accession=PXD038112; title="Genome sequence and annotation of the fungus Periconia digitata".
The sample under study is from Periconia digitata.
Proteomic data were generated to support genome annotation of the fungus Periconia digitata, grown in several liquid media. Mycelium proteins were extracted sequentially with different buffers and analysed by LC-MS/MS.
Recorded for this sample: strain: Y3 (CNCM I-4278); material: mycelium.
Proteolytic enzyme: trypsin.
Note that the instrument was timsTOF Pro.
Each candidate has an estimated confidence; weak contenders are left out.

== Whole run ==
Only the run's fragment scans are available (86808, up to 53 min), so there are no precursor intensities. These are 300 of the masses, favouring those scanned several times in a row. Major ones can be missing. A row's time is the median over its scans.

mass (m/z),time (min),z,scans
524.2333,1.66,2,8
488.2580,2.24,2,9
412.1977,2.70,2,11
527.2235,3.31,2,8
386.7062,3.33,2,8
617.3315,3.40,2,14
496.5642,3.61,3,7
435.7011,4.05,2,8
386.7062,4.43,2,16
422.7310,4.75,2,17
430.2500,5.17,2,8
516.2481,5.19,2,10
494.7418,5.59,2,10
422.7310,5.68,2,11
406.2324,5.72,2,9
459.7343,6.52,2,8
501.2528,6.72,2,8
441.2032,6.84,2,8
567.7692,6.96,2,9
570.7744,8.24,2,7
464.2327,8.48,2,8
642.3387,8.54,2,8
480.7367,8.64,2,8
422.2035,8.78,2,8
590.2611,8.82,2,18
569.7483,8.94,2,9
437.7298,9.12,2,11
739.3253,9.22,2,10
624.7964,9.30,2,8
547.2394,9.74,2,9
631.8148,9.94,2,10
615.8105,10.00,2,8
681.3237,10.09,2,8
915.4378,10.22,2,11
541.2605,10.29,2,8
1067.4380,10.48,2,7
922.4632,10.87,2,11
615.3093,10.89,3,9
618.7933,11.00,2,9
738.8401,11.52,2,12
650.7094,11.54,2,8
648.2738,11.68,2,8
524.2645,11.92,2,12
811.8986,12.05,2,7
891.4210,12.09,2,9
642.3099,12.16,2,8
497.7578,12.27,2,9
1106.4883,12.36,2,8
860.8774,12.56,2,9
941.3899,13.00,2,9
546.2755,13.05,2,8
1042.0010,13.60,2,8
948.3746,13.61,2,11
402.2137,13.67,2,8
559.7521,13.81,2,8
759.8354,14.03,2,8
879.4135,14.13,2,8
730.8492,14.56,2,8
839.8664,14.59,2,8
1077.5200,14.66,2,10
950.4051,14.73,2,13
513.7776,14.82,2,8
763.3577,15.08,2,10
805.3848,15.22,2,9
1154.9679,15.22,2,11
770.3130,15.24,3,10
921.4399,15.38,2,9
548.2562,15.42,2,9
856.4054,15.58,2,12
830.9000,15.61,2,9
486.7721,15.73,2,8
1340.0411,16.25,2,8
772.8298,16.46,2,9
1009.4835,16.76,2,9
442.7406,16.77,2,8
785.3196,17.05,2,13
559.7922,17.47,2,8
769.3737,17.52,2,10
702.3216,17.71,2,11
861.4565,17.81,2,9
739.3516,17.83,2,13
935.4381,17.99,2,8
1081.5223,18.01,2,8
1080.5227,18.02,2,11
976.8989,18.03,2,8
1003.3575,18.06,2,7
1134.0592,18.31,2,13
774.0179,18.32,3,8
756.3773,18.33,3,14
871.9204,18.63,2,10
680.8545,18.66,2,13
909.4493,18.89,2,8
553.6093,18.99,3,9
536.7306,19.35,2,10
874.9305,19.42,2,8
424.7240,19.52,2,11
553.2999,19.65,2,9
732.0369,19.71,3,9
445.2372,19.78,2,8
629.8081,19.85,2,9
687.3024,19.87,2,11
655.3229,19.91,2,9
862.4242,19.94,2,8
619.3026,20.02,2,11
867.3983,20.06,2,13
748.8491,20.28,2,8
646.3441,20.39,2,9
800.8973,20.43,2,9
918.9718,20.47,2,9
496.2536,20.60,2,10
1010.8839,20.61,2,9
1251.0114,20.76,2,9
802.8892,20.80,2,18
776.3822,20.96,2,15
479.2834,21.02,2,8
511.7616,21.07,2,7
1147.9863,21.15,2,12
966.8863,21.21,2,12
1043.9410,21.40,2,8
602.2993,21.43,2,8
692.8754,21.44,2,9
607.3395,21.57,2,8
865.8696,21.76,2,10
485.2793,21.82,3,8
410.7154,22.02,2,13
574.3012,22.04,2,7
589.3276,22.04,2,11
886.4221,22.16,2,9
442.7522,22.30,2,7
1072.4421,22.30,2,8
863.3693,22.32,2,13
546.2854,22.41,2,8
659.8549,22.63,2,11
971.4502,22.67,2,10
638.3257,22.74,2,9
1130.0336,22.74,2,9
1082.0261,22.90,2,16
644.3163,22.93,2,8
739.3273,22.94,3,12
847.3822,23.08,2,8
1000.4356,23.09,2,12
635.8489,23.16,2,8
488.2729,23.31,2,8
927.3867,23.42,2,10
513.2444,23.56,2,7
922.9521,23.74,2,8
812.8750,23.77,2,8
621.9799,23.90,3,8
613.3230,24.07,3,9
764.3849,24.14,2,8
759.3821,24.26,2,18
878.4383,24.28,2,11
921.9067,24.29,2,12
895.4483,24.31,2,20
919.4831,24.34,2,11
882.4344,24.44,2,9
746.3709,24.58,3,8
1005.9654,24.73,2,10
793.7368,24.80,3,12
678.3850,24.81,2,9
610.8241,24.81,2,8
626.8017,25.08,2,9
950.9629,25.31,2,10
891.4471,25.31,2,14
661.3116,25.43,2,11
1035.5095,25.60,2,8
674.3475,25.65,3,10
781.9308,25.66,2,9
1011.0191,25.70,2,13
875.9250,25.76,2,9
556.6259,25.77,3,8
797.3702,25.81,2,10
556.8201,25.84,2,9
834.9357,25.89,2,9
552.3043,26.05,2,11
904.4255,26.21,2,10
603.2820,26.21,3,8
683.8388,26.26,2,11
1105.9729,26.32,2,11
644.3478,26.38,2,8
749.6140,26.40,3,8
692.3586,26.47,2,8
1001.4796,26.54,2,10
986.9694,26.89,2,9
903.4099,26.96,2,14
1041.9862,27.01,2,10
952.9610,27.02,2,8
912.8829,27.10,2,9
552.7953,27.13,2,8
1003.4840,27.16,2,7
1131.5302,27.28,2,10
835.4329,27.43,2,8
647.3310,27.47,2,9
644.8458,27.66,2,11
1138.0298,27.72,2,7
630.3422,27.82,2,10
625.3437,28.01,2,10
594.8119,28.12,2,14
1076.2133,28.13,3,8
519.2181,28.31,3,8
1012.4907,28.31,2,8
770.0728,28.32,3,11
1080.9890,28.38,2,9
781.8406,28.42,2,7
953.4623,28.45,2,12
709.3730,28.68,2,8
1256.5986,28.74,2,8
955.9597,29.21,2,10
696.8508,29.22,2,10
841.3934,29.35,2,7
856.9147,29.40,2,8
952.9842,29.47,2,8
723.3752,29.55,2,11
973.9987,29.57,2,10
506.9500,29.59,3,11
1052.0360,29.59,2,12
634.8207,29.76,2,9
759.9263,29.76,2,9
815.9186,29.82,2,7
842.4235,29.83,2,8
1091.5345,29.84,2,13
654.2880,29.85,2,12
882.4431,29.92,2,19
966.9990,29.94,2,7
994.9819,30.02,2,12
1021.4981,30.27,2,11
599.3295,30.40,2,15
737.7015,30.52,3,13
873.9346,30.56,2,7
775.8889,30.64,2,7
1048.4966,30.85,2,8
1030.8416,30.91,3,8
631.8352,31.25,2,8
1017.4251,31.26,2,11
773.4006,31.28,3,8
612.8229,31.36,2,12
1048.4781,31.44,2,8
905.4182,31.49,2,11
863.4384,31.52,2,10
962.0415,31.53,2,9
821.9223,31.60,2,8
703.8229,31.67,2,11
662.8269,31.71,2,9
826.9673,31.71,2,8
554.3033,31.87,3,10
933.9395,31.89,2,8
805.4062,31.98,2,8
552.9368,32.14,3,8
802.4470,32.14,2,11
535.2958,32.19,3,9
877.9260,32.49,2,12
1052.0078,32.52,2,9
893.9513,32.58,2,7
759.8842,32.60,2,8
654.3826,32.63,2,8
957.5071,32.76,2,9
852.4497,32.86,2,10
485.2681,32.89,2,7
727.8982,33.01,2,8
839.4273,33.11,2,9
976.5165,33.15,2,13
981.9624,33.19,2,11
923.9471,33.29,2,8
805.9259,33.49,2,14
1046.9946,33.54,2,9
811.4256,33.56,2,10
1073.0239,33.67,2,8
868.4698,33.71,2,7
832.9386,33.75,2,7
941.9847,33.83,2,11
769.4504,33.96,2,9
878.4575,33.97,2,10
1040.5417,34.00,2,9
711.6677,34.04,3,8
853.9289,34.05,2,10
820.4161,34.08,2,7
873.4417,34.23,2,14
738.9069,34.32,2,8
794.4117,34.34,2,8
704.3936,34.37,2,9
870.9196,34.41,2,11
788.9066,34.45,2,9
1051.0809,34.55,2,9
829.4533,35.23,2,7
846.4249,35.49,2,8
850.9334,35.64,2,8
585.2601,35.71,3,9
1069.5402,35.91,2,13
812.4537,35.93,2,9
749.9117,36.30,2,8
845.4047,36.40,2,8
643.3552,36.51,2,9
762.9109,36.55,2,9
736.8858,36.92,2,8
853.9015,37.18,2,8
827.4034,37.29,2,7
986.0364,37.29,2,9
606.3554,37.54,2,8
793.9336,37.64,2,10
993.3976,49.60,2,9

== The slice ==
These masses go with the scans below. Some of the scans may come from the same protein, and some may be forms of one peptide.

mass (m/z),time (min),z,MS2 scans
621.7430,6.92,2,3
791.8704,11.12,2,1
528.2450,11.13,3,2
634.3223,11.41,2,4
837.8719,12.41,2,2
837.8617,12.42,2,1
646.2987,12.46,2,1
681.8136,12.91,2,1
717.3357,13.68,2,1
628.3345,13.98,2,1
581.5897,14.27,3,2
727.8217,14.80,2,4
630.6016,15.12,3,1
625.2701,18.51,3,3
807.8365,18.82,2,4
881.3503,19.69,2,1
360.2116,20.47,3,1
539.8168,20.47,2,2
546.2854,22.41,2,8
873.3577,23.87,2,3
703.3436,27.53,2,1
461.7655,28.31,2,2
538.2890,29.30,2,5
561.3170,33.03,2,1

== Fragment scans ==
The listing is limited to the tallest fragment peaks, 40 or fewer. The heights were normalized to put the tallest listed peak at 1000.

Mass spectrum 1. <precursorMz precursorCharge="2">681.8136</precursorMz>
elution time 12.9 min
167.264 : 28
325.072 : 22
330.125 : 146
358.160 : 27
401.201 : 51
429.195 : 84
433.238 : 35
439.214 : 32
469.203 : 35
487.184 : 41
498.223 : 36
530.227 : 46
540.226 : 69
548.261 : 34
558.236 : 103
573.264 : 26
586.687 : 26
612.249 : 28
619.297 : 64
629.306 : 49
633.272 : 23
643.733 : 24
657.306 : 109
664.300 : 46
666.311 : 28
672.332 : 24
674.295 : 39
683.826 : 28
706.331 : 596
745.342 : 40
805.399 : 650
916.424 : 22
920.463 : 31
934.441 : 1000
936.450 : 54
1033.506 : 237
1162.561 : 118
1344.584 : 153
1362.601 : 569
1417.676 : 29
ID: AEEVEVSADASAGK
Probability: 0.99
Fragment annotation: y5+ 433.238, y6+ 548.261, y7+ 619.297, y8+ 706.331, y9+ 805.399, y10+ 934.441, y11+ 1033.506, y12+ 1162.561, b3+ 330.125, b4+ 429.195, b5+ 558.236, b6+ 657.306, y10-H2O+ 916.424, y12-NH3++ 573.264, b5-H2O+ 540.226, a4+ 401.201, a6+ 629.306, internal EEV 358.160

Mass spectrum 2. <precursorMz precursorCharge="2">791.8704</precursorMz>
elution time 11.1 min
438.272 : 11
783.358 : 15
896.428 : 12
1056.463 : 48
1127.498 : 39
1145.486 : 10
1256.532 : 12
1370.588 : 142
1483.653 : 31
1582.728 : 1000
ID: VLNEAC[+57.0215]EEEAYKK
Probability: 0.99
Fragment annotation: y3+ 438.272, y7+ 896.428, y8+ 1056.463, y9+ 1127.498, y10+ 1256.532, y11+ 1370.588, y12+ 1483.653, b10+ 1145.486, precursor-NH3++ 783.358, precursor+ 1582.728

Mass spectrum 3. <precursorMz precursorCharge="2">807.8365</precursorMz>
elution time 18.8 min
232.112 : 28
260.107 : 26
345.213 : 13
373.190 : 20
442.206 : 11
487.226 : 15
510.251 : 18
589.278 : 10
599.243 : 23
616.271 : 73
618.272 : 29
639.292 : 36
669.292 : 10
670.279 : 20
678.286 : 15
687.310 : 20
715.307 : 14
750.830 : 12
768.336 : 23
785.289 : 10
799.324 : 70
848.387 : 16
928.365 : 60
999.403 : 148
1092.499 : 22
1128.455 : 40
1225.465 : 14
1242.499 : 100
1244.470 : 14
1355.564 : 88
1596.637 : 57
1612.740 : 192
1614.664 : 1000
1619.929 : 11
ID: C[+57.0215]VLNEAC[+57.0215]EEEAYK
Probability: 0.99
Fragment annotation: y4+ 510.251, y5+ 639.292, y6+ 768.336, y7+ 928.365, y8+ 999.403, y9+ 1128.455, y10+ 1242.499, y11+ 1355.564, y11++ 678.286, b2+ 260.107, b3+ 373.190, b4+ 487.226, b5+ 616.271, b6+ 687.310, y10-NH3+ 1225.465, b5-NH3+ 599.243, b6-H2O+ 669.292, b6-NH3+ 670.279, a2+ 232.112, precursor-NH3++ 799.324, precursor+ 1614.664

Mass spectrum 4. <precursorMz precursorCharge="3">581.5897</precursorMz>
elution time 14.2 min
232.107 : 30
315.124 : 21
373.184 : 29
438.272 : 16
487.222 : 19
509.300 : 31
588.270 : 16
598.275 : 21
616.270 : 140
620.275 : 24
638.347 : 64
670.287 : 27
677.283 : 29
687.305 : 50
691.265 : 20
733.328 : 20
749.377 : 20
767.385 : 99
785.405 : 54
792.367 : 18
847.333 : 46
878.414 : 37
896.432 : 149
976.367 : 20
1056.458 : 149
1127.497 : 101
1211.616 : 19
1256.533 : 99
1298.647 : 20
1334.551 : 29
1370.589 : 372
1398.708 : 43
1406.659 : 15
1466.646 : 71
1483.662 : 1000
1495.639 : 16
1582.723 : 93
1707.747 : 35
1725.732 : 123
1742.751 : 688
Against scan 3, the neutral mass is about 128.09 Da heavier. Shared peaks include that scan's b3+, b4+, b5+ and b6+. Moved by the same mass: scan 3's y4+ to 638.347 (y5+ here), y5+ to 767.385 (y6+ here), y6+ to 896.432 (y7+ here), y7+ to 1056.458 (y8+ here), y8+ to 1127.497 (y9+ here).
ID: C[+57.0215]VLNEAC[+57.0215]EEEAYKK
Probability: 0.99
Fragment annotation: y3+ 438.272, y4+ 509.300, y5+ 638.347, y6+ 767.385, y7+ 896.432, y8+ 1056.458, y9+ 1127.497, y10+ 1256.533, y11+ 1370.589, y12+ 1483.662, y13+ 1582.723, b3+ 373.184, b4+ 487.222, b5+ 616.270, b6+ 687.305, b7+ 847.333, b8+ 976.367, y6-H2O+ 749.377, y7-H2O+ 878.414, y11-NH3++ 677.283, y12-NH3+ 1466.646, y12-H2O++ 733.328, b6-NH3+ 670.287, a2+ 232.107, precursor+ 1742.751, internal NEA 315.124

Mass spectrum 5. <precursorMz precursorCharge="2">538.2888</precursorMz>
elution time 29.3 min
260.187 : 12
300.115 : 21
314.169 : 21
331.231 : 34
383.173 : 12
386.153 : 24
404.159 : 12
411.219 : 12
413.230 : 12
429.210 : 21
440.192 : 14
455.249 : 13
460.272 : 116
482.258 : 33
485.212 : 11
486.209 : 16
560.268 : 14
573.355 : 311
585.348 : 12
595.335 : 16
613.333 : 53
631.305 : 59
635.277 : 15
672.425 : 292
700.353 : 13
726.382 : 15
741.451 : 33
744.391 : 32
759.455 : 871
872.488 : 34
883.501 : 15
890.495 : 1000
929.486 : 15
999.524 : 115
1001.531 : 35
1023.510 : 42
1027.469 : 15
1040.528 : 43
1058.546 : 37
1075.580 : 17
ID: GQMSVLEALK
Probability: 0.99
Fragment annotation: y3+ 331.231, y4+ 460.272, y5+ 573.355, y6+ 672.425, y7+ 759.455, y8+ 890.495, b4+ 404.159, y7-H2O+ 741.451, y8-H2O+ 872.488, y9-NH3+ 1001.531, b5-H2O+ 485.212, precursor+ 1075.580, internal LEA 314.169

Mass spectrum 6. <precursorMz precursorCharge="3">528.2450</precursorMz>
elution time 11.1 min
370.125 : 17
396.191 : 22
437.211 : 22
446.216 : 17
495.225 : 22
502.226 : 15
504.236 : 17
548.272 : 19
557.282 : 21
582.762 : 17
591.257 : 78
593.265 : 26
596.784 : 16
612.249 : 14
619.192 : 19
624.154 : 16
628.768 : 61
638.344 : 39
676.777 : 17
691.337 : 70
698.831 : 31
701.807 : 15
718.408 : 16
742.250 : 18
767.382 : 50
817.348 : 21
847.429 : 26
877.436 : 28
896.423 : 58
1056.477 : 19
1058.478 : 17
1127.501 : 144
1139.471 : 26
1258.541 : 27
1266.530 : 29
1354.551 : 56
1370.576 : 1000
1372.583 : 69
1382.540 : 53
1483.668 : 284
Same neutral mass as scan 2, in a different charge state and at about the same time. The peaks in common include that scan's y7+, y8+, y9+, y11+ and y12+.
ID: VLNEAC[+57.0215]EEEAYKK
Probability: 0.99
Fragment annotation: y5+ 638.344, y6+ 767.382, y7+ 896.423, y8+ 1056.477, y9+ 1127.501, y10++ 628.768, y11+ 1370.576, y12+ 1483.668, y12+++ 495.225, y11-H2O++ 676.777

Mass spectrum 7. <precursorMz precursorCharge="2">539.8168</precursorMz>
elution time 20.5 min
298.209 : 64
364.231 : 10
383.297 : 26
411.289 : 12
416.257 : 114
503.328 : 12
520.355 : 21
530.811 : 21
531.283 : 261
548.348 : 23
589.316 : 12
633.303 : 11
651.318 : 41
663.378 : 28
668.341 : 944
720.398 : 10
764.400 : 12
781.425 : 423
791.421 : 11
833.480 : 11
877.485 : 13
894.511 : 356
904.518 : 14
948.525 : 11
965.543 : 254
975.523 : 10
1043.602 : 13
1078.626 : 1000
ID: LALIHDGLAR
Probability: 0.99
Fragment annotation: y4+ 416.257, y5+ 531.283, y6+ 668.341, y7+ 781.425, y8+ 894.511, y9+ 965.543, b3+ 298.209, b4+ 411.289, b5+ 548.348, b6+ 663.378, b7+ 720.398, b8+ 833.480, b9+ 904.518, y6-NH3+ 651.318, y7-NH3+ 764.400, y8-NH3+ 877.485, y9-NH3+ 948.525, a4+ 383.297, a5+ 520.355, precursor-H2O++ 530.811, precursor+ 1078.626, internal LIH 364.231

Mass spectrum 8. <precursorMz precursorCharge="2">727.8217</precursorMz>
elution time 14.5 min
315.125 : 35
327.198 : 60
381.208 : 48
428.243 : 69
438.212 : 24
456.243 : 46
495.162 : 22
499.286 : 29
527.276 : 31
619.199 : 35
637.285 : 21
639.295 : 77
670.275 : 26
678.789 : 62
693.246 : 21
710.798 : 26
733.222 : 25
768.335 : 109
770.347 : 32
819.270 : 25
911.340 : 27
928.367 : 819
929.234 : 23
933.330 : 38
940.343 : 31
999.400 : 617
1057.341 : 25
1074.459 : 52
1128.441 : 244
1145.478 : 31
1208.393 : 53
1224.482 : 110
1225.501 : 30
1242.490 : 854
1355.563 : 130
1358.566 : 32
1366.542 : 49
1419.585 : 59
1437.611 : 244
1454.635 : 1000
Against scan 6, the neutral mass is about 128.08 Da lighter. Shifted by that mass: that scan's y6+ to 639.295 (y5+ here), y7+ to 768.335 (y6+ here), y9+ to 999.400 (y8+ here), y11+ to 1242.490 (y10+ here), y12+ to 1355.563 (y11+ here).
ID: VLNEAC[+57.0215]EEEAYK
Probability: 0.99
Fragment annotation: y3+ 381.208, y5+ 639.295, y6+ 768.335, y7+ 928.367, y8+ 999.400, y9+ 1128.441, y10+ 1242.490, y11+ 1355.563, b3+ 327.198, b4+ 456.243, b5+ 527.276, b10+ 1145.478, y7-NH3+ 911.340, y10-H2O+ 1224.482, b6-NH3+ 670.275, a5+ 499.286, precursor+ 1454.635, internal NEA 315.125

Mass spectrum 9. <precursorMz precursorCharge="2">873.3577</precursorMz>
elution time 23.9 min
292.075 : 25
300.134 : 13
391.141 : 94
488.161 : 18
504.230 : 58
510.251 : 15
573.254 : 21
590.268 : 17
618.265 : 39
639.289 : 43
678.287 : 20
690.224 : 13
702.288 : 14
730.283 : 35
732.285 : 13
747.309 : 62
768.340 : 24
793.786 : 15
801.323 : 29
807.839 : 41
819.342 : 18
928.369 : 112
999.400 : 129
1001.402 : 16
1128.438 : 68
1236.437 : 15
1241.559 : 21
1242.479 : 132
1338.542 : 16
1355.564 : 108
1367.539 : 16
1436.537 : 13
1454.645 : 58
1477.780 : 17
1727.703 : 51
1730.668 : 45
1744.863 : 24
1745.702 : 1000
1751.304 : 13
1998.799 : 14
Relative to scan 3, the neutral mass is about 131.04 Da heavier. The peaks in common include that scan's y5+, y6+, y7+, y8+, y9+, y10+, y11+ and y11++. Shifted by that mass: scan 3's b2+ to 391.141 (b3+ here), b3+ to 504.230 (b4+ here), b4+ to 618.265 (b5+ here), b5+ to 747.309 (b6+ here).
ID: MC[+57.0215]VLNEAC[+57.0215]EEEAYK
Probability: 0.99
Fragment annotation: y4+ 510.251, y5+ 639.289, y6+ 768.340, y7+ 928.369, y8+ 999.400, y9+ 1128.438, y10+ 1242.479, y11+ 1355.564, y11++ 678.287, y12+ 1454.645, y13++ 807.839, b2+ 292.075, b3+ 391.141, b4+ 504.230, b5+ 618.265, b6+ 747.309, b10+ 1236.437, b12+ 1436.537, y11-NH3+ 1338.542, b6-NH3+ 730.283, b7-NH3+ 801.323, precursor+ 1745.702

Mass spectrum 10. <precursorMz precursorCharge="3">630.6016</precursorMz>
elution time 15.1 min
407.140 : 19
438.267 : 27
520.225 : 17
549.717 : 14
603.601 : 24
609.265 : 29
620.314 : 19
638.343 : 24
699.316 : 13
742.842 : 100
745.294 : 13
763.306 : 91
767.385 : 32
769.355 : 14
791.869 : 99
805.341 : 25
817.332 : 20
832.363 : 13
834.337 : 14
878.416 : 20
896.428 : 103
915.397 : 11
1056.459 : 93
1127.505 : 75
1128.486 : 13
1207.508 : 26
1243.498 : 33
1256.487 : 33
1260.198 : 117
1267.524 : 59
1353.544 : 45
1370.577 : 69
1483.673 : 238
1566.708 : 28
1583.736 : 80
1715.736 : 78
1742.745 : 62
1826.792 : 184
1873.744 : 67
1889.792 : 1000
Relative to scan 4, this peptide measures about 147.04 Da heavier. The peaks in common include scan 4's y3+, y5+, y6+, y7+, y8+, y9+, y11+ and y12+. Shifted by that mass: scan 4's b3+ to 520.225 (b4+ here), b5+ to 763.306 (b6+ here), b6+ to 834.337 (b7+ here).
ID: M[+15.9949]C[+57.0215]VLNEAC[+57.0215]EEEAYKK
Probability: 0.99
Fragment annotation: y3+ 438.267, y5+ 638.343, y6+ 767.385, y7+ 896.428, y8+ 1056.459, y9+ 1127.505, y11+ 1370.577, y12+ 1483.673, y13++ 791.869, y14+ 1742.745, b3+ 407.140, b4+ 520.225, b6+ 763.306, b7+ 834.337, y7-H2O+ 878.416, y11-NH3+ 1353.544, b6-H2O+ 745.294, b7-NH3+ 817.332, precursor+ 1889.792

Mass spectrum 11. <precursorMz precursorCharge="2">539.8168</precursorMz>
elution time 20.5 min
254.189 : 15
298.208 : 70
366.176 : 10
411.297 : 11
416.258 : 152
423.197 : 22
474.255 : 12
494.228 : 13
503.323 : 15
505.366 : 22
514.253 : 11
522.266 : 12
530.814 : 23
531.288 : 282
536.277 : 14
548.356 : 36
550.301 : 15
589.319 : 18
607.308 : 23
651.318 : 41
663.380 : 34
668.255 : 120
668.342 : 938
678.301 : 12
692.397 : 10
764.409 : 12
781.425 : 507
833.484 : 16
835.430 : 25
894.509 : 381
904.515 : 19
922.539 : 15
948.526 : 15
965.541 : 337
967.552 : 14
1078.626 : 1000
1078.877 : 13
The same precursor as scan 7 and at about the same time. Shared peaks include that scan's b8+, b9+, y4+, y5+, y6+, y7+, y8+ and y9+.
ID: LALIHDGLAR
Probability: 0.99
Fragment annotation: y4+ 416.258, y5+ 531.288, y6+ 668.342, y7+ 781.425, y8+ 894.509, y9+ 965.541, b3+ 298.208, b4+ 411.297, b5+ 548.356, b6+ 663.380, b8+ 833.484, b9+ 904.515, y5-NH3+ 514.253, y6-NH3+ 651.318, y7-NH3+ 764.409, y9-NH3+ 948.526, precursor-H2O++ 530.814, precursor+ 1078.626, internal IHD 366.176, internal IHDG 423.197

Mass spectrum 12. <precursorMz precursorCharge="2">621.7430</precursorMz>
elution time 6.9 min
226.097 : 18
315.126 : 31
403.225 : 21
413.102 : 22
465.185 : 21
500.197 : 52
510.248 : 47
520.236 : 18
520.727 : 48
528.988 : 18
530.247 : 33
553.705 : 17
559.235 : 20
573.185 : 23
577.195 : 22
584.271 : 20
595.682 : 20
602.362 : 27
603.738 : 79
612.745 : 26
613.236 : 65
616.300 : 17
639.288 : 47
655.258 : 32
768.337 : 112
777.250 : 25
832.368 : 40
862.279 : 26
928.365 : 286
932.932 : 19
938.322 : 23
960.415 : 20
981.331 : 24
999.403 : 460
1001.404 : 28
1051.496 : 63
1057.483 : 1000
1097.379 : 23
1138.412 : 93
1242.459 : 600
Compared with scan 8, this peptide measures about 212.16 Da lighter. The peaks in common include that scan's y5+, y6+, y7+ and y8+. Moved by the same mass: scan 8's b5+ to 315.126 (b3+ here).
ID: NEAC[+57.0215]EEEAYK
Probability: 0.99
Fragment annotation: y4+ 510.248, y5+ 639.288, y6+ 768.337, y7+ 928.365, y8+ 999.403, y8++ 500.197, b3+ 315.126, b7+ 862.279, precursor-H2O++ 612.745, precursor-NH3++ 613.236

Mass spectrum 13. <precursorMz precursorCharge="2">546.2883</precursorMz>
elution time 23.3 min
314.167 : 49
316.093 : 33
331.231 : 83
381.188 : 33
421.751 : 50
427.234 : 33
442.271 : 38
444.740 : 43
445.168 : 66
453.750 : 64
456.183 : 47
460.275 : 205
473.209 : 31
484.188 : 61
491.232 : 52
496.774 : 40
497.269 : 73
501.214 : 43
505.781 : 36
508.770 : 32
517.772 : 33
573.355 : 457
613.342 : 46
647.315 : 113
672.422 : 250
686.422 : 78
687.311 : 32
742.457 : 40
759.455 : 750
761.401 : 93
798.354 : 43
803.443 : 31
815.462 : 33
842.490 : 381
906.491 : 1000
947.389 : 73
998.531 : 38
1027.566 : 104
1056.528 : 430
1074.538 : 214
Relative to scan 5, the neutral mass is about 16.00 Da heavier. Recurring here: that scan's y3+, y4+, y5+, y6+ and y7+. Moved by the same mass: that scan's y8+ to 906.491.
ID: GQM[+15.9949]SVLEALK
Probability: 0.99
Fragment annotation: y3+ 331.231, y4+ 460.275, y5+ 573.355, y6+ 672.422, y7+ 759.455, y8+ 906.491, y8++ 453.750, y9++ 517.772, y8-CH4SO+ 842.490, y8-CH4SO++ 421.751, y8-H2O++ 444.740, y9-H2O++ 508.770, b3-NH3+ 316.093, b5-H2O+ 501.214, internal LEA 314.167

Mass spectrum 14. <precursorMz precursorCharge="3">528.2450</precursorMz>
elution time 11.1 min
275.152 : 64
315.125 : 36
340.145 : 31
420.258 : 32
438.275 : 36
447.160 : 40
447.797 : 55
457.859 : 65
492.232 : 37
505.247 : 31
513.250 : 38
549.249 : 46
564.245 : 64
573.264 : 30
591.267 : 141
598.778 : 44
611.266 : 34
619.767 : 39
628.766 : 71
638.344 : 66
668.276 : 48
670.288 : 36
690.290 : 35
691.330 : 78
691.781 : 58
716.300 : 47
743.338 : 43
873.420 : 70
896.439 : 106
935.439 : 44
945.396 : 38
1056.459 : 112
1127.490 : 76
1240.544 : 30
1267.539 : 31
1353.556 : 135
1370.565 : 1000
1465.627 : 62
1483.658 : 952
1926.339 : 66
Same precursor as scan 6 and at about the same time. The peaks in common include scan 6's y5+, y7+, y8+, y9+, y10++, y11+ and y12+.
ID: VLNEAC[+57.0215]EEEAYKK
Probability: 0.99
Fragment annotation: y3+ 438.275, y5+ 638.344, y7+ 896.439, y8+ 1056.459, y9+ 1127.490, y9++ 564.245, y10++ 628.766, y11+ 1370.565, y12+ 1483.658, b8+ 945.396, y3-H2O+ 420.258, y10-H2O++ 619.767, y11-NH3+ 1353.556, y12-H2O+ 1465.627, b6-NH3+ 670.288, internal NEA 315.125

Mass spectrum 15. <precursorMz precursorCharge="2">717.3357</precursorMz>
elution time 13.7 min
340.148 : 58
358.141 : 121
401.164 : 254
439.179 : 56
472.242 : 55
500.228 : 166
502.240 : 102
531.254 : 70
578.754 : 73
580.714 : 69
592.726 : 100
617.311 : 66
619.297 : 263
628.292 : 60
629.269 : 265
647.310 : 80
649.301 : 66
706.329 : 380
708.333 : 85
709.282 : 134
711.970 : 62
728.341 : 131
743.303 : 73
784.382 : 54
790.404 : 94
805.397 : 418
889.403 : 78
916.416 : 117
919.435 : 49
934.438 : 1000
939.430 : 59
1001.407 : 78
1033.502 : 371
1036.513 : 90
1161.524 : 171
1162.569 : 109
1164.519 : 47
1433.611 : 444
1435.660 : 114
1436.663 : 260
Relative to scan 1, the neutral mass is about 71.04 Da heavier. Recurring here: scan 1's y7+, y8+, y9+, y10+, y11+ and y12+. Moved by the same mass: that scan's b3+ to 401.164 (b4+ here), b4+ to 500.228 (b5+ here), b5+ to 629.269 (b6+ here), b6+ to 728.341 (b7+ here).
ID: AAEEVEVSADASAGK
Probability: 0.90
Fragment annotation: y7+ 619.297, y8+ 706.329, y9+ 805.397, y10+ 934.438, y11+ 1033.502, y12+ 1162.569, b4+ 401.164, b5+ 500.228, b6+ 629.269, b7+ 728.341, y10-H2O+ 916.416, precursor-H2O++ 708.333

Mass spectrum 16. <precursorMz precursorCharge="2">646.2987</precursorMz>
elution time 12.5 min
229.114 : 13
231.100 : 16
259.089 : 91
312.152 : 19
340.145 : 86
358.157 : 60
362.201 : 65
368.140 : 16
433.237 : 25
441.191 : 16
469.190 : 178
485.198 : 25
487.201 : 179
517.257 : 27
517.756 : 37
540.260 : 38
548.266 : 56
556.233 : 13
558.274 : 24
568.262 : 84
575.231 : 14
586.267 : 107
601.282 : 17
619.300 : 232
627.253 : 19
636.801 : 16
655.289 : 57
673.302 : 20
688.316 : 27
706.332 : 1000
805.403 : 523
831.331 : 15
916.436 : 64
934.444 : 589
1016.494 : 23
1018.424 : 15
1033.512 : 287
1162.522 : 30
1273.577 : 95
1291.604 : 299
Against scan 1, the neutral mass is about 71.03 Da lighter. The peaks in common include that scan's y5+, y6+, y7+, y8+, y9+, y10+ and y11+. Moved by the same mass: scan 1's b3+ to 259.089 (b2+ here), b4+ to 358.157 (b3+ here), b5+ to 487.201 (b4+ here), b6+ to 586.267 (b5+ here).
ID: EEVEVSADASAGK
Probability: 0.99
Fragment annotation: y4+ 362.201, y5+ 433.237, y6+ 548.266, y7+ 619.300, y8+ 706.332, y9+ 805.403, y10+ 934.444, y11+ 1033.512, y11++ 517.257, b2+ 259.089, b3+ 358.157, b4+ 487.201, b5+ 586.267, b6+ 673.302, y7-H2O+ 601.282, y8-H2O+ 688.316, y10-H2O+ 916.436, y11-NH3+ 1016.494, b3-H2O+ 340.145, b4-H2O+ 469.190, b5-H2O+ 568.262, b6-H2O+ 655.289, a2+ 231.100, a5+ 558.274

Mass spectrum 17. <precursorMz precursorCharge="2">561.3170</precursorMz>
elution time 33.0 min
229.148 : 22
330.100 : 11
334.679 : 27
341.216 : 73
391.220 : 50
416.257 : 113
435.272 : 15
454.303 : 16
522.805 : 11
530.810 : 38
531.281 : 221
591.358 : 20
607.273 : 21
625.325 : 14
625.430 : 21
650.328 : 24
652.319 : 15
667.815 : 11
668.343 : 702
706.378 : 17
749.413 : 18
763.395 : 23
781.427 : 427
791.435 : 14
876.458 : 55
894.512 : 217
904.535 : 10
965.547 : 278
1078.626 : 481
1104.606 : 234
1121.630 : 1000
Relative to scan 7, this peptide measures about 43.00 Da heavier. The peaks in common include scan 7's y4+, y5+, y6+, y7+, y8+ and y9+. Shifted by that mass: that scan's b3+ to 341.216, b5+ to 591.358, b6+ to 706.378, b7+ to 763.395.
ID: [+43.0058]-LALIHDGLAR
Probability: 0.85
Fragment annotation: y4+ 416.257, y5+ 531.281, y6+ 668.343, y6++ 334.679, y7+ 781.427, y7++ 391.220, y8+ 894.512, y9+ 965.547, b3+ 341.216, b4+ 454.303, b5+ 591.358, b6+ 706.378, b7+ 763.395, y6-H2O+ 650.328, precursor+ 1121.630, internal ALIH 435.272

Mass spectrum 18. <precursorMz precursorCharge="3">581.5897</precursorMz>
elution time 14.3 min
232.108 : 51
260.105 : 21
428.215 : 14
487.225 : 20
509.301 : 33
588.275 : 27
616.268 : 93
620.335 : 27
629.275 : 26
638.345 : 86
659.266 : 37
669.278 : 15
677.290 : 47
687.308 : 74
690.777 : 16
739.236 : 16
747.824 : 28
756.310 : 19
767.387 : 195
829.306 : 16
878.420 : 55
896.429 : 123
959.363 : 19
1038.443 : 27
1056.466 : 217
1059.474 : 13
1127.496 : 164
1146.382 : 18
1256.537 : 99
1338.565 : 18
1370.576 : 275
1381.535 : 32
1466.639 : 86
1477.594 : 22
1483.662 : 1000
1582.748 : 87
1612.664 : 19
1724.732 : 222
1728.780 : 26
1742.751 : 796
Same precursor as scan 4 and at about the same time. Shared peaks include scan 4's y5+, y6+, y7+, y8+, y9+, y10+, y11+ and y12+.
ID: C[+57.0215]VLNEAC[+57.0215]EEEAYKK
Probability: 0.99
Fragment annotation: y4+ 509.301, y5+ 638.345, y6+ 767.387, y7+ 896.429, y8+ 1056.466, y9+ 1127.496, y10+ 1256.537, y11+ 1370.576, y12+ 1483.662, b2+ 260.105, b4+ 487.225, b5+ 616.268, b6+ 687.308, y5-H2O+ 620.335, y7-H2O+ 878.420, y8-H2O+ 1038.443, y12-NH3+ 1466.639, b8-NH3+ 959.363, a2+ 232.108, a5+ 588.275, precursor+ 1742.751

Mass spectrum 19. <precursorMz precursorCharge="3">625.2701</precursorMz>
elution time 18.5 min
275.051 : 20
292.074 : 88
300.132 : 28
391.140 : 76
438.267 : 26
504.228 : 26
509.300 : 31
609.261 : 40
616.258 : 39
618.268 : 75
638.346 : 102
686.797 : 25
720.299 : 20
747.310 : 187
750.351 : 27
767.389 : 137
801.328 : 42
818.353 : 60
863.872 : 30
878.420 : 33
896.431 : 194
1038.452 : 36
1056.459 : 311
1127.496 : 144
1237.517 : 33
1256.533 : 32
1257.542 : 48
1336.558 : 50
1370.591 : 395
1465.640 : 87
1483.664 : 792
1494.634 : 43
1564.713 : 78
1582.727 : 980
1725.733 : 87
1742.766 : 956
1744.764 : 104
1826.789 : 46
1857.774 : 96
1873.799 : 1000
Compared with scan 10, this peptide measures about 15.99 Da lighter. The peaks in common include scan 10's y5+, y6+, y7+, y8+, y9+, y11+, y12+ and y14+. Moved by the same mass: that scan's b3+ to 391.140, b4+ to 504.228, b6+ to 747.310, b7+ to 818.353.
ID: MC[+57.0215]VLNEAC[+57.0215]EEEAYKK
Probability: 0.99
Fragment annotation: y3+ 438.267, y4+ 509.300, y5+ 638.346, y6+ 767.389, y7+ 896.431, y8+ 1056.459, y9+ 1127.496, y10+ 1256.533, y11+ 1370.591, y12+ 1483.664, y13+ 1582.727, y14+ 1742.766, b2+ 292.074, b3+ 391.140, b4+ 504.228, b5+ 618.268, b6+ 747.310, b7+ 818.353, y7-H2O+ 878.420, y8-H2O+ 1038.452, y12-H2O+ 1465.640, y13-H2O+ 1564.713, y14-NH3+ 1725.733, b7-NH3+ 801.328, precursor+ 1873.799, y10+ iso1 1257.542

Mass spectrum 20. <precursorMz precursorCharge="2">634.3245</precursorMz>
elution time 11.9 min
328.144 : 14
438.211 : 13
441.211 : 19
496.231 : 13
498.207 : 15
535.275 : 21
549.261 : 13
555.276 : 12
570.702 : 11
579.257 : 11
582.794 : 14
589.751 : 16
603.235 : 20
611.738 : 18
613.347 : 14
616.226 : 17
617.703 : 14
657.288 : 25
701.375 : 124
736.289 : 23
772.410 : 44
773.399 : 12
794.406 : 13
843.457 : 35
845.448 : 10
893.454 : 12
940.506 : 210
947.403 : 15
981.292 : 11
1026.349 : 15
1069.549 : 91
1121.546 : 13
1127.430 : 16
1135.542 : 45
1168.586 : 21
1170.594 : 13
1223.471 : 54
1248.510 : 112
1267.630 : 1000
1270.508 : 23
ID: PTEPAAPTQEVK
Probability: 0.99
Fragment annotation: y6+ 701.375, y7+ 772.410, y8+ 843.457, y9+ 940.506, y10+ 1069.549, y10++ 535.275, y11+ 1170.594, b3+ 328.144, b5+ 496.231, b9+ 893.454, b11+ 1121.546, b6-H2O+ 549.261, internal PTQEV 555.276

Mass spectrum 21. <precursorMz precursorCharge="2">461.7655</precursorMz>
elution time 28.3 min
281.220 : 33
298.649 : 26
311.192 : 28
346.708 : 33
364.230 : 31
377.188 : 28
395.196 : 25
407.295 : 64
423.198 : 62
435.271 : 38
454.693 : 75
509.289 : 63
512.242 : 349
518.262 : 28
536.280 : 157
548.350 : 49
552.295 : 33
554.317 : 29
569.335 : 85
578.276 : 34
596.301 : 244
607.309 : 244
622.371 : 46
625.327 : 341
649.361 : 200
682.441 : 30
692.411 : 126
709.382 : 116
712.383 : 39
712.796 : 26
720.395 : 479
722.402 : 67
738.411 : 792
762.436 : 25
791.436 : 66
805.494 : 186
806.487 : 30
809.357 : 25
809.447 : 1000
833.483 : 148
Relative to scan 7, this peptide measures about 156.10 Da lighter. Recurring here: that scan's b5+, b7+ and b8+. Moved by the same mass: that scan's y6+ to 512.242 (y5+ here), y7+ to 625.327 (y6+ here), y8+ to 738.411 (y7+ here), y9+ to 809.447 (y8+ here).
ID: LALIHDGLA
Probability: 0.99
Fragment annotation: y5+ 512.242, y6+ 625.327, y7+ 738.411, y8+ 809.447, b5+ 548.350, b7+ 720.395, b8+ 833.483, y8-H2O+ 791.436, a8+ 805.494, internal LIH 364.230, internal IHDG 423.198, internal ALIH 435.271

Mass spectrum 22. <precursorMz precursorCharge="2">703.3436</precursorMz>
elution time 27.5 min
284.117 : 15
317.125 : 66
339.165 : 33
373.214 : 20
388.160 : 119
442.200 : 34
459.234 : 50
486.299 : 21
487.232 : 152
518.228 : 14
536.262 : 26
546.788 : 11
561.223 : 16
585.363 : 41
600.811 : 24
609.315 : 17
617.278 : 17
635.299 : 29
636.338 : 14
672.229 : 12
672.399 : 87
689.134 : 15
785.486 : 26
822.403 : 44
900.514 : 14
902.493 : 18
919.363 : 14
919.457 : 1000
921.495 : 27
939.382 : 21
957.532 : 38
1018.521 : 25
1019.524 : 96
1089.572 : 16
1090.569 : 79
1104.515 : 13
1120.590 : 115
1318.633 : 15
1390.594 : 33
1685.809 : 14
ID: GMQAVPADVAFGSR
Probability: 0.90
Fragment annotation: y6+ 636.338, y8+ 822.403, y9+ 919.457, y10+ 1018.521, y11+ 1089.572, y12++ 609.315, b3+ 317.125, b4+ 388.160, b5+ 487.232, y12-NH3++ 600.811, a5+ 459.234

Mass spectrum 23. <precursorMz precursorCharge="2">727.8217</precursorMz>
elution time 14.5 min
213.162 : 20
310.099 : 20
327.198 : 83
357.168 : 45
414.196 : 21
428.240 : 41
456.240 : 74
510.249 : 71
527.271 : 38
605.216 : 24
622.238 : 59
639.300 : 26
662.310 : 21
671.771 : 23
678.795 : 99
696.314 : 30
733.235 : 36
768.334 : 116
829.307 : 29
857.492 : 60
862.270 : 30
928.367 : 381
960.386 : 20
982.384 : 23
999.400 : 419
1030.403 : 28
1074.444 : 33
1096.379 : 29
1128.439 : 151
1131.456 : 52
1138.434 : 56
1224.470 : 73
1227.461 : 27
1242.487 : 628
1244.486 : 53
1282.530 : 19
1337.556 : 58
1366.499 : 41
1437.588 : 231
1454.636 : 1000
The same precursor as scan 8 and at about the same time. The peaks in common include that scan's b4+, b5+, y5+, y6+, y7+, y8+, y9+ and y10+.
ID: VLNEAC[+57.0215]EEEAYK
Probability: 0.99
Fragment annotation: y4+ 510.249, y5+ 639.300, y6+ 768.334, y7+ 928.367, y8+ 999.400, y9+ 1128.439, y10+ 1242.487, b2+ 213.162, b3+ 327.198, b4+ 456.240, b5+ 527.271, b9+ 1074.444, y8-NH3+ 982.384, y10-H2O+ 1224.470, y11-H2O+ 1337.556, precursor+ 1454.636

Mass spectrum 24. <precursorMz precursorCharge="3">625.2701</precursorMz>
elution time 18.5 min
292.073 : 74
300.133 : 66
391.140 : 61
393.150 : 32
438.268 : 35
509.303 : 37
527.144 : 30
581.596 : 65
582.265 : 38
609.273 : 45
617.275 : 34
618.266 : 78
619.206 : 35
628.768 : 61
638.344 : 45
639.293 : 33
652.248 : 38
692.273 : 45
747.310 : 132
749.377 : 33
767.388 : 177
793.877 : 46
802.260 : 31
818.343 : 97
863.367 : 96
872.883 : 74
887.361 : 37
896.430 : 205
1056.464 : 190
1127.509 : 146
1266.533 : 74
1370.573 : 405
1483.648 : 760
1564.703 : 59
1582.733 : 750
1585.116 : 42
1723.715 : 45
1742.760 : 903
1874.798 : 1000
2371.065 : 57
Same precursor as scan 19 and at about the same time. Recurring here: that scan's y6+, y7+, y8+, y9+, y11+, y12+, y13+ and y14+.
ID: MC[+57.0215]VLNEAC[+57.0215]EEEAYKK
Probability: 0.99
Fragment annotation: y3+ 438.268, y4+ 509.303, y5+ 638.344, y6+ 767.388, y7+ 896.430, y8+ 1056.464, y9+ 1127.509, y10++ 628.768, y11+ 1370.573, y12+ 1483.648, y13+ 1582.733, y14+ 1742.760, b2+ 292.073, b3+ 391.140, b5+ 618.266, b6+ 747.310, b7+ 818.343, y6-H2O+ 749.377, y13-H2O+ 1564.703, y14-NH3++ 863.367

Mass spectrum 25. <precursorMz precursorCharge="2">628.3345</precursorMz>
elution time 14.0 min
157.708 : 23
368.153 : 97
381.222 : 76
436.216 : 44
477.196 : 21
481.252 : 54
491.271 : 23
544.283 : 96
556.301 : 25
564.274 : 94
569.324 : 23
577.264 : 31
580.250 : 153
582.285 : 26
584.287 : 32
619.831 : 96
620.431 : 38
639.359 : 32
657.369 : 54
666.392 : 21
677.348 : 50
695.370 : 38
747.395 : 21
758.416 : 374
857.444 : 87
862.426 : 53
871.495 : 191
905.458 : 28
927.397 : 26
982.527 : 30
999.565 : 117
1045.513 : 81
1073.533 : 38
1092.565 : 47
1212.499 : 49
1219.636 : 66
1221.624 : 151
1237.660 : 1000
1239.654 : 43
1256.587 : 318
ID: QQQITLYPHK
Probability: 0.99
Fragment annotation: y3+ 381.222, y4+ 544.283, y5+ 657.369, y6+ 758.416, y7+ 871.495, y8+ 999.565, y8-NH3+ 982.527, y8-H2O++ 491.271, b3-NH3+ 368.153, b5-NH3+ 582.285, b6-NH3+ 695.370, b7-H2O+ 857.444, precursor-NH3++ 619.831

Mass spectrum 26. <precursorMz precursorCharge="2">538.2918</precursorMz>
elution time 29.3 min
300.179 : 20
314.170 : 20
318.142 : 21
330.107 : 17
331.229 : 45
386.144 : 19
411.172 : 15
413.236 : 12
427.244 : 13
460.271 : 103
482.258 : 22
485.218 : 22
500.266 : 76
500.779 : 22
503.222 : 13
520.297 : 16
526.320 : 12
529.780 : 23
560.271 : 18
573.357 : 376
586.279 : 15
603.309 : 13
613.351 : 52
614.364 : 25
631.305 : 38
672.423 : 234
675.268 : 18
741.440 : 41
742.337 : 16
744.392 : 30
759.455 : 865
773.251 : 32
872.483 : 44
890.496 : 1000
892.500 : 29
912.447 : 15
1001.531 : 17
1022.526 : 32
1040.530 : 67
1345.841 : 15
The same precursor as scan 5 and at about the same time. Recurring here: scan 5's y3+, y4+, y5+, y6+, y7+ and y8+.
ID: GQMSVLEALK
Probability: 0.99
Fragment annotation: y3+ 331.229, y4+ 460.271, y5+ 573.357, y6+ 672.423, y7+ 759.455, y8+ 890.496, b5+ 503.222, y7-H2O+ 741.440, y8-H2O+ 872.483, y9-NH3+ 1001.531, y9-H2O++ 500.779, b4-H2O+ 386.144, b5-H2O+ 485.218, b9-NH3+ 912.447, precursor-NH3++ 529.780, internal LEA 314.170, internal VLEA 413.236

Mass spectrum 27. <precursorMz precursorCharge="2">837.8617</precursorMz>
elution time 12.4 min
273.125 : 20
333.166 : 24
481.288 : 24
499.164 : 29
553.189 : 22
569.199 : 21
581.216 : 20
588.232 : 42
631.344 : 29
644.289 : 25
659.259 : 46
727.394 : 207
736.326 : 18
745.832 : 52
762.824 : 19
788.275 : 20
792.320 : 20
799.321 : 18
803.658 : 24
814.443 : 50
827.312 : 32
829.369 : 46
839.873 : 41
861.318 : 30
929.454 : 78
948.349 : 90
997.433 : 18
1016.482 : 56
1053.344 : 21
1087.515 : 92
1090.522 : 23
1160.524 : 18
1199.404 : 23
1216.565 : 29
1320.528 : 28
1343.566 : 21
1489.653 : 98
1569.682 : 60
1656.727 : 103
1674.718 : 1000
ID: GQSDAEASDSPPTVDAK
Probability: 0.90
Fragment annotation: y7+ 727.394, y9+ 929.454, y10+ 1016.482, y11+ 1087.515, y12+ 1216.565, y15+ 1489.653, b7+ 659.259, b9+ 861.318, b10+ 948.349, y15-H2O++ 736.326, precursor-NH3++ 829.369

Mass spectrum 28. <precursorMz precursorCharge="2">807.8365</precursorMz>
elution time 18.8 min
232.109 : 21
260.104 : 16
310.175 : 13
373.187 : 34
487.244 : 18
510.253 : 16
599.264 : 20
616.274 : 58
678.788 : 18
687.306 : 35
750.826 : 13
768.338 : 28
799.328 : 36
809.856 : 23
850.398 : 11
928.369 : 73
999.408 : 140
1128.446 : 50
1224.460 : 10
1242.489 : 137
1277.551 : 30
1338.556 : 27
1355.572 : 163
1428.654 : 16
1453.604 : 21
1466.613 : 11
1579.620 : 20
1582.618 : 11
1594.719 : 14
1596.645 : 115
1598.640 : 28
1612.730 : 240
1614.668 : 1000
The same precursor as scan 3 and at about the same time. Recurring here: that scan's b6+, y4+, y6+, y7+, y8+, y9+, y10+ and y11+.
ID: C[+57.0215]VLNEAC[+57.0215]EEEAYK
Probability: 0.99
Fragment annotation: y2+ 310.175, y4+ 510.253, y6+ 768.338, y7+ 928.369, y8+ 999.408, y9+ 1128.446, y10+ 1242.489, y11+ 1355.572, b2+ 260.104, b3+ 373.187, b5+ 616.274, b6+ 687.306, y11-NH3+ 1338.556, a2+ 232.109, precursor-NH3++ 799.328, precursor+ 1614.668

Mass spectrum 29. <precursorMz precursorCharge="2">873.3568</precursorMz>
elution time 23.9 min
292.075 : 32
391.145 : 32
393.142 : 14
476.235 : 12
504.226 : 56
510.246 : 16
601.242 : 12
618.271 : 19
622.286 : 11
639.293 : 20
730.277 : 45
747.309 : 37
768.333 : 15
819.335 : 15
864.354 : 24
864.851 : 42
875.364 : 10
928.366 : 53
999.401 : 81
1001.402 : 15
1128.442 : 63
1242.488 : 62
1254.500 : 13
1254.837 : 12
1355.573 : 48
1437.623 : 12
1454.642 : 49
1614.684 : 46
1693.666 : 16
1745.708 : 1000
Same precursor as scan 9 and at about the same time. The peaks in common include scan 9's y5+, y6+, y7+, y8+, y9+, y10+, y11+ and y12+.
ID: MC[+57.0215]VLNEAC[+57.0215]EEEAYK
Probability: 0.99
Fragment annotation: y4+ 510.246, y5+ 639.293, y6+ 768.333, y7+ 928.366, y8+ 999.401, y9+ 1128.442, y10+ 1242.488, y11+ 1355.573, y12+ 1454.642, y13+ 1614.684, b2+ 292.075, b3+ 391.145, b4+ 504.226, b5+ 618.271, b6+ 747.309, y12-NH3+ 1437.623, b5-NH3+ 601.242, b6-NH3+ 730.277, a4+ 476.235, precursor-H2O++ 864.354, precursor-NH3++ 864.851, precursor+ 1745.708

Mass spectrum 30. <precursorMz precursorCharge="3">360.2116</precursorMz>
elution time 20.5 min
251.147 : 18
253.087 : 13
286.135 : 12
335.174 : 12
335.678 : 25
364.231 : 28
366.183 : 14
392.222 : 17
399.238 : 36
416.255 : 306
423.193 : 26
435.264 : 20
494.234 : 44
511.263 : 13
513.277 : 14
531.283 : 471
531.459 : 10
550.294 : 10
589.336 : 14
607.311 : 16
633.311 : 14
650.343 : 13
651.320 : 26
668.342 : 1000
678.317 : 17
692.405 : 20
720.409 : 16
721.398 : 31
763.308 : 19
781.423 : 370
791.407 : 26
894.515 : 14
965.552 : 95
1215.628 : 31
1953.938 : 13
Same neutral mass as scan 7, in a different charge state and at about the same time. Recurring here: that scan's b7+, y4+, y5+, y6+, y7+, y8+ and y9+.
ID: LALIHDGLAR
Probability: 0.99
Fragment annotation: y4+ 416.255, y5+ 531.283, y6+ 668.342, y7+ 781.423, y8+ 894.515, y9+ 965.552, b7+ 720.409, y4-NH3+ 399.238, y5-H2O+ 513.277, y6-H2O+ 650.343, y6-NH3+ 651.320, a7+ 692.405, internal IH 251.147, internal DGL 286.135, internal LIH 364.231, internal IHDG 423.193

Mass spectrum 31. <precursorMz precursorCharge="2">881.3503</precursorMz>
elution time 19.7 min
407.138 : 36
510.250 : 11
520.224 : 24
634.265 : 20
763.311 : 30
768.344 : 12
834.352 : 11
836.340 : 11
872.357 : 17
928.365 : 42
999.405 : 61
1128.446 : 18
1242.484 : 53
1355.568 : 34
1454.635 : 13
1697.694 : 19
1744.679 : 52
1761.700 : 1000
Against scan 9, the neutral mass is about 15.99 Da heavier. Recurring here: scan 9's y4+, y6+, y7+, y8+, y9+, y10+, y11+ and y12+. Shifted by that mass: scan 9's b4+ to 520.224, b5+ to 634.265, b6+ to 763.311.
ID: M[+15.9949]C[+57.0215]VLNEAC[+57.0215]EEEAYK
Probability: 0.99
Fragment annotation: y4+ 510.250, y6+ 768.344, y7+ 928.365, y8+ 999.405, y9+ 1128.446, y10+ 1242.484, y11+ 1355.568, y12+ 1454.635, b3+ 407.138, b4+ 520.224, b5+ 634.265, b6+ 763.311, b7+ 834.352, precursor-H2O++ 872.357, precursor+ 1761.700

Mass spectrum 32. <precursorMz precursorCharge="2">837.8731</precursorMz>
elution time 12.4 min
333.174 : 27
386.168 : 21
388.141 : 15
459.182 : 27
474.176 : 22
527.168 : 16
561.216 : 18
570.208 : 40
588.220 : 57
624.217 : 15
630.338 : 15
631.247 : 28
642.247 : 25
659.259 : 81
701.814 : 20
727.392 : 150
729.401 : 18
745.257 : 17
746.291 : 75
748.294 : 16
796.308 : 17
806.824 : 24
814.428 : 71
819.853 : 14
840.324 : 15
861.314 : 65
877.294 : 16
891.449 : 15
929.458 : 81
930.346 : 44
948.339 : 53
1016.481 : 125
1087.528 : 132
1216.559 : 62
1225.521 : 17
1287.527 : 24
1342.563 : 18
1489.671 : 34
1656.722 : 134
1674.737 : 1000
Same precursor as scan 27 and at about the same time. Recurring here: that scan's b9+, b10+, y7+, y9+, y10+, y11+, y12+ and y15+.
ID: GQSDAEASDSPPTVDAK
Probability: 0.99
Fragment annotation: y3+ 333.174, y6+ 630.338, y7+ 727.392, y8+ 814.428, y9+ 929.458, y10+ 1016.481, y11+ 1087.528, y12+ 1216.559, y14++ 701.814, y15+ 1489.671, b4+ 388.141, b5+ 459.182, b6+ 588.220, b7+ 659.259, b8+ 746.291, b9+ 861.314, b10+ 948.339, b14+ 1342.563, b6-H2O+ 570.208, b10-H2O+ 930.346, precursor+ 1674.737

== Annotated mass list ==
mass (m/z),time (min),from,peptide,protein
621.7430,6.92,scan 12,NEAC[+57.0215]EEEAYK,40S ribosomal protein S12 (A0A9W4UF03)
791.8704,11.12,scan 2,VLNEAC[+57.0215]EEEAYKK,40S ribosomal protein S12 (A0A9W4UF03)
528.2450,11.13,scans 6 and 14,VLNEAC[+57.0215]EEEAYKK,40S ribosomal protein S12 (A0A9W4UF03)
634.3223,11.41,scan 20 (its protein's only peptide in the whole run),PTEPAAPTQEVK,Mitotic-spindle organizing protein 1 (A0A9W4UAC4) (rests on one peptide)
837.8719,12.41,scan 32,GQSDAEASDSPPTVDAK,Dolichyl-phosphate-mannose--protein mannosyltransferase (A0A9W4UKP0)
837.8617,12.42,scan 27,GQSDAEASDSPPTVDAK,Dolichyl-phosphate-mannose--protein mannosyltransferase (A0A9W4UKP0)
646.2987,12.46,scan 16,EEVEVSADASAGK,40S ribosomal protein S12 (A0A9W4UF03)
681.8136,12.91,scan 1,AEEVEVSADASAGK,40S ribosomal protein S12 (A0A9W4UF03)
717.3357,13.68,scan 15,AAEEVEVSADASAGK,40S ribosomal protein S12 (A0A9W4UF03)
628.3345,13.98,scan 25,QQQITLYPHK,Dolichyl-phosphate-mannose--protein mannosyltransferase (A0A9W4UKP0)
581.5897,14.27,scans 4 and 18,C[+57.0215]VLNEAC[+57.0215]EEEAYKK,40S ribosomal protein S12 (A0A9W4UF03)
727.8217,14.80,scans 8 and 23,VLNEAC[+57.0215]EEEAYK,40S ribosomal protein S12 (A0A9W4UF03)
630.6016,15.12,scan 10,M[+15.9949]C[+57.0215]VLNEAC[+57.0215]EEEAYKK,40S ribosomal protein S12 (A0A9W4UF03)
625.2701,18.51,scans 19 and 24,MC[+57.0215]VLNEAC[+57.0215]EEEAYKK,40S ribosomal protein S12 (A0A9W4UF03)
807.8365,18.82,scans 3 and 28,C[+57.0215]VLNEAC[+57.0215]EEEAYK,40S ribosomal protein S12 (A0A9W4UF03)
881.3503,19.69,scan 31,M[+15.9949]C[+57.0215]VLNEAC[+57.0215]EEEAYK,40S ribosomal protein S12 (A0A9W4UF03)
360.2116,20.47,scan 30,LALIHDGLAR,40S ribosomal protein S12 (A0A9W4UF03)
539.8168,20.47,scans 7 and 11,LALIHDGLAR,40S ribosomal protein S12 (A0A9W4UF03)
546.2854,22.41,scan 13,GQM[+15.9949]SVLEALK,40S ribosomal protein S12 (A0A9W4UF03)
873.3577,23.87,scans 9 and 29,MC[+57.0215]VLNEAC[+57.0215]EEEAYK,40S ribosomal protein S12 (A0A9W4UF03)
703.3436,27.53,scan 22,GMQAVPADVAFGSR,Dolichyl-phosphate-mannose--protein mannosyltransferase (A0A9W4UKP0)
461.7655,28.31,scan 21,LALIHDGLA,40S ribosomal protein S12 (A0A9W4UF03)
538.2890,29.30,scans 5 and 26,GQMSVLEALK,40S ribosomal protein S12 (A0A9W4UF03)
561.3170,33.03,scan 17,[+43.0058]-LALIHDGLAR,40S ribosomal protein S12 (A0A9W4UF03)

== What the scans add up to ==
- Scans 1, 2, 3, 4, 5, 6, 7, 8, 9, 10, 11, 12, 13, 14, 15, 16, 17, 18, 19, 21, 23, 24, 26, 28, 29, 30 and 31: 13 peptides of 40S ribosomal protein S12 (PDIGIT_LOCUS6139, A0A9W4UF03). These scans cover residues 12-36, 41-50 and 66-80 of its 149 residues.
- Scans 22, 25, 27 and 32: 3 peptides of Dolichyl-phosphate-mannose--protein mannosyltransferase (PDIGIT_LOCUS9087, A0A9W4UKP0). These scans cover residues 338-351, 377-386 and 917-933 of its 964 residues.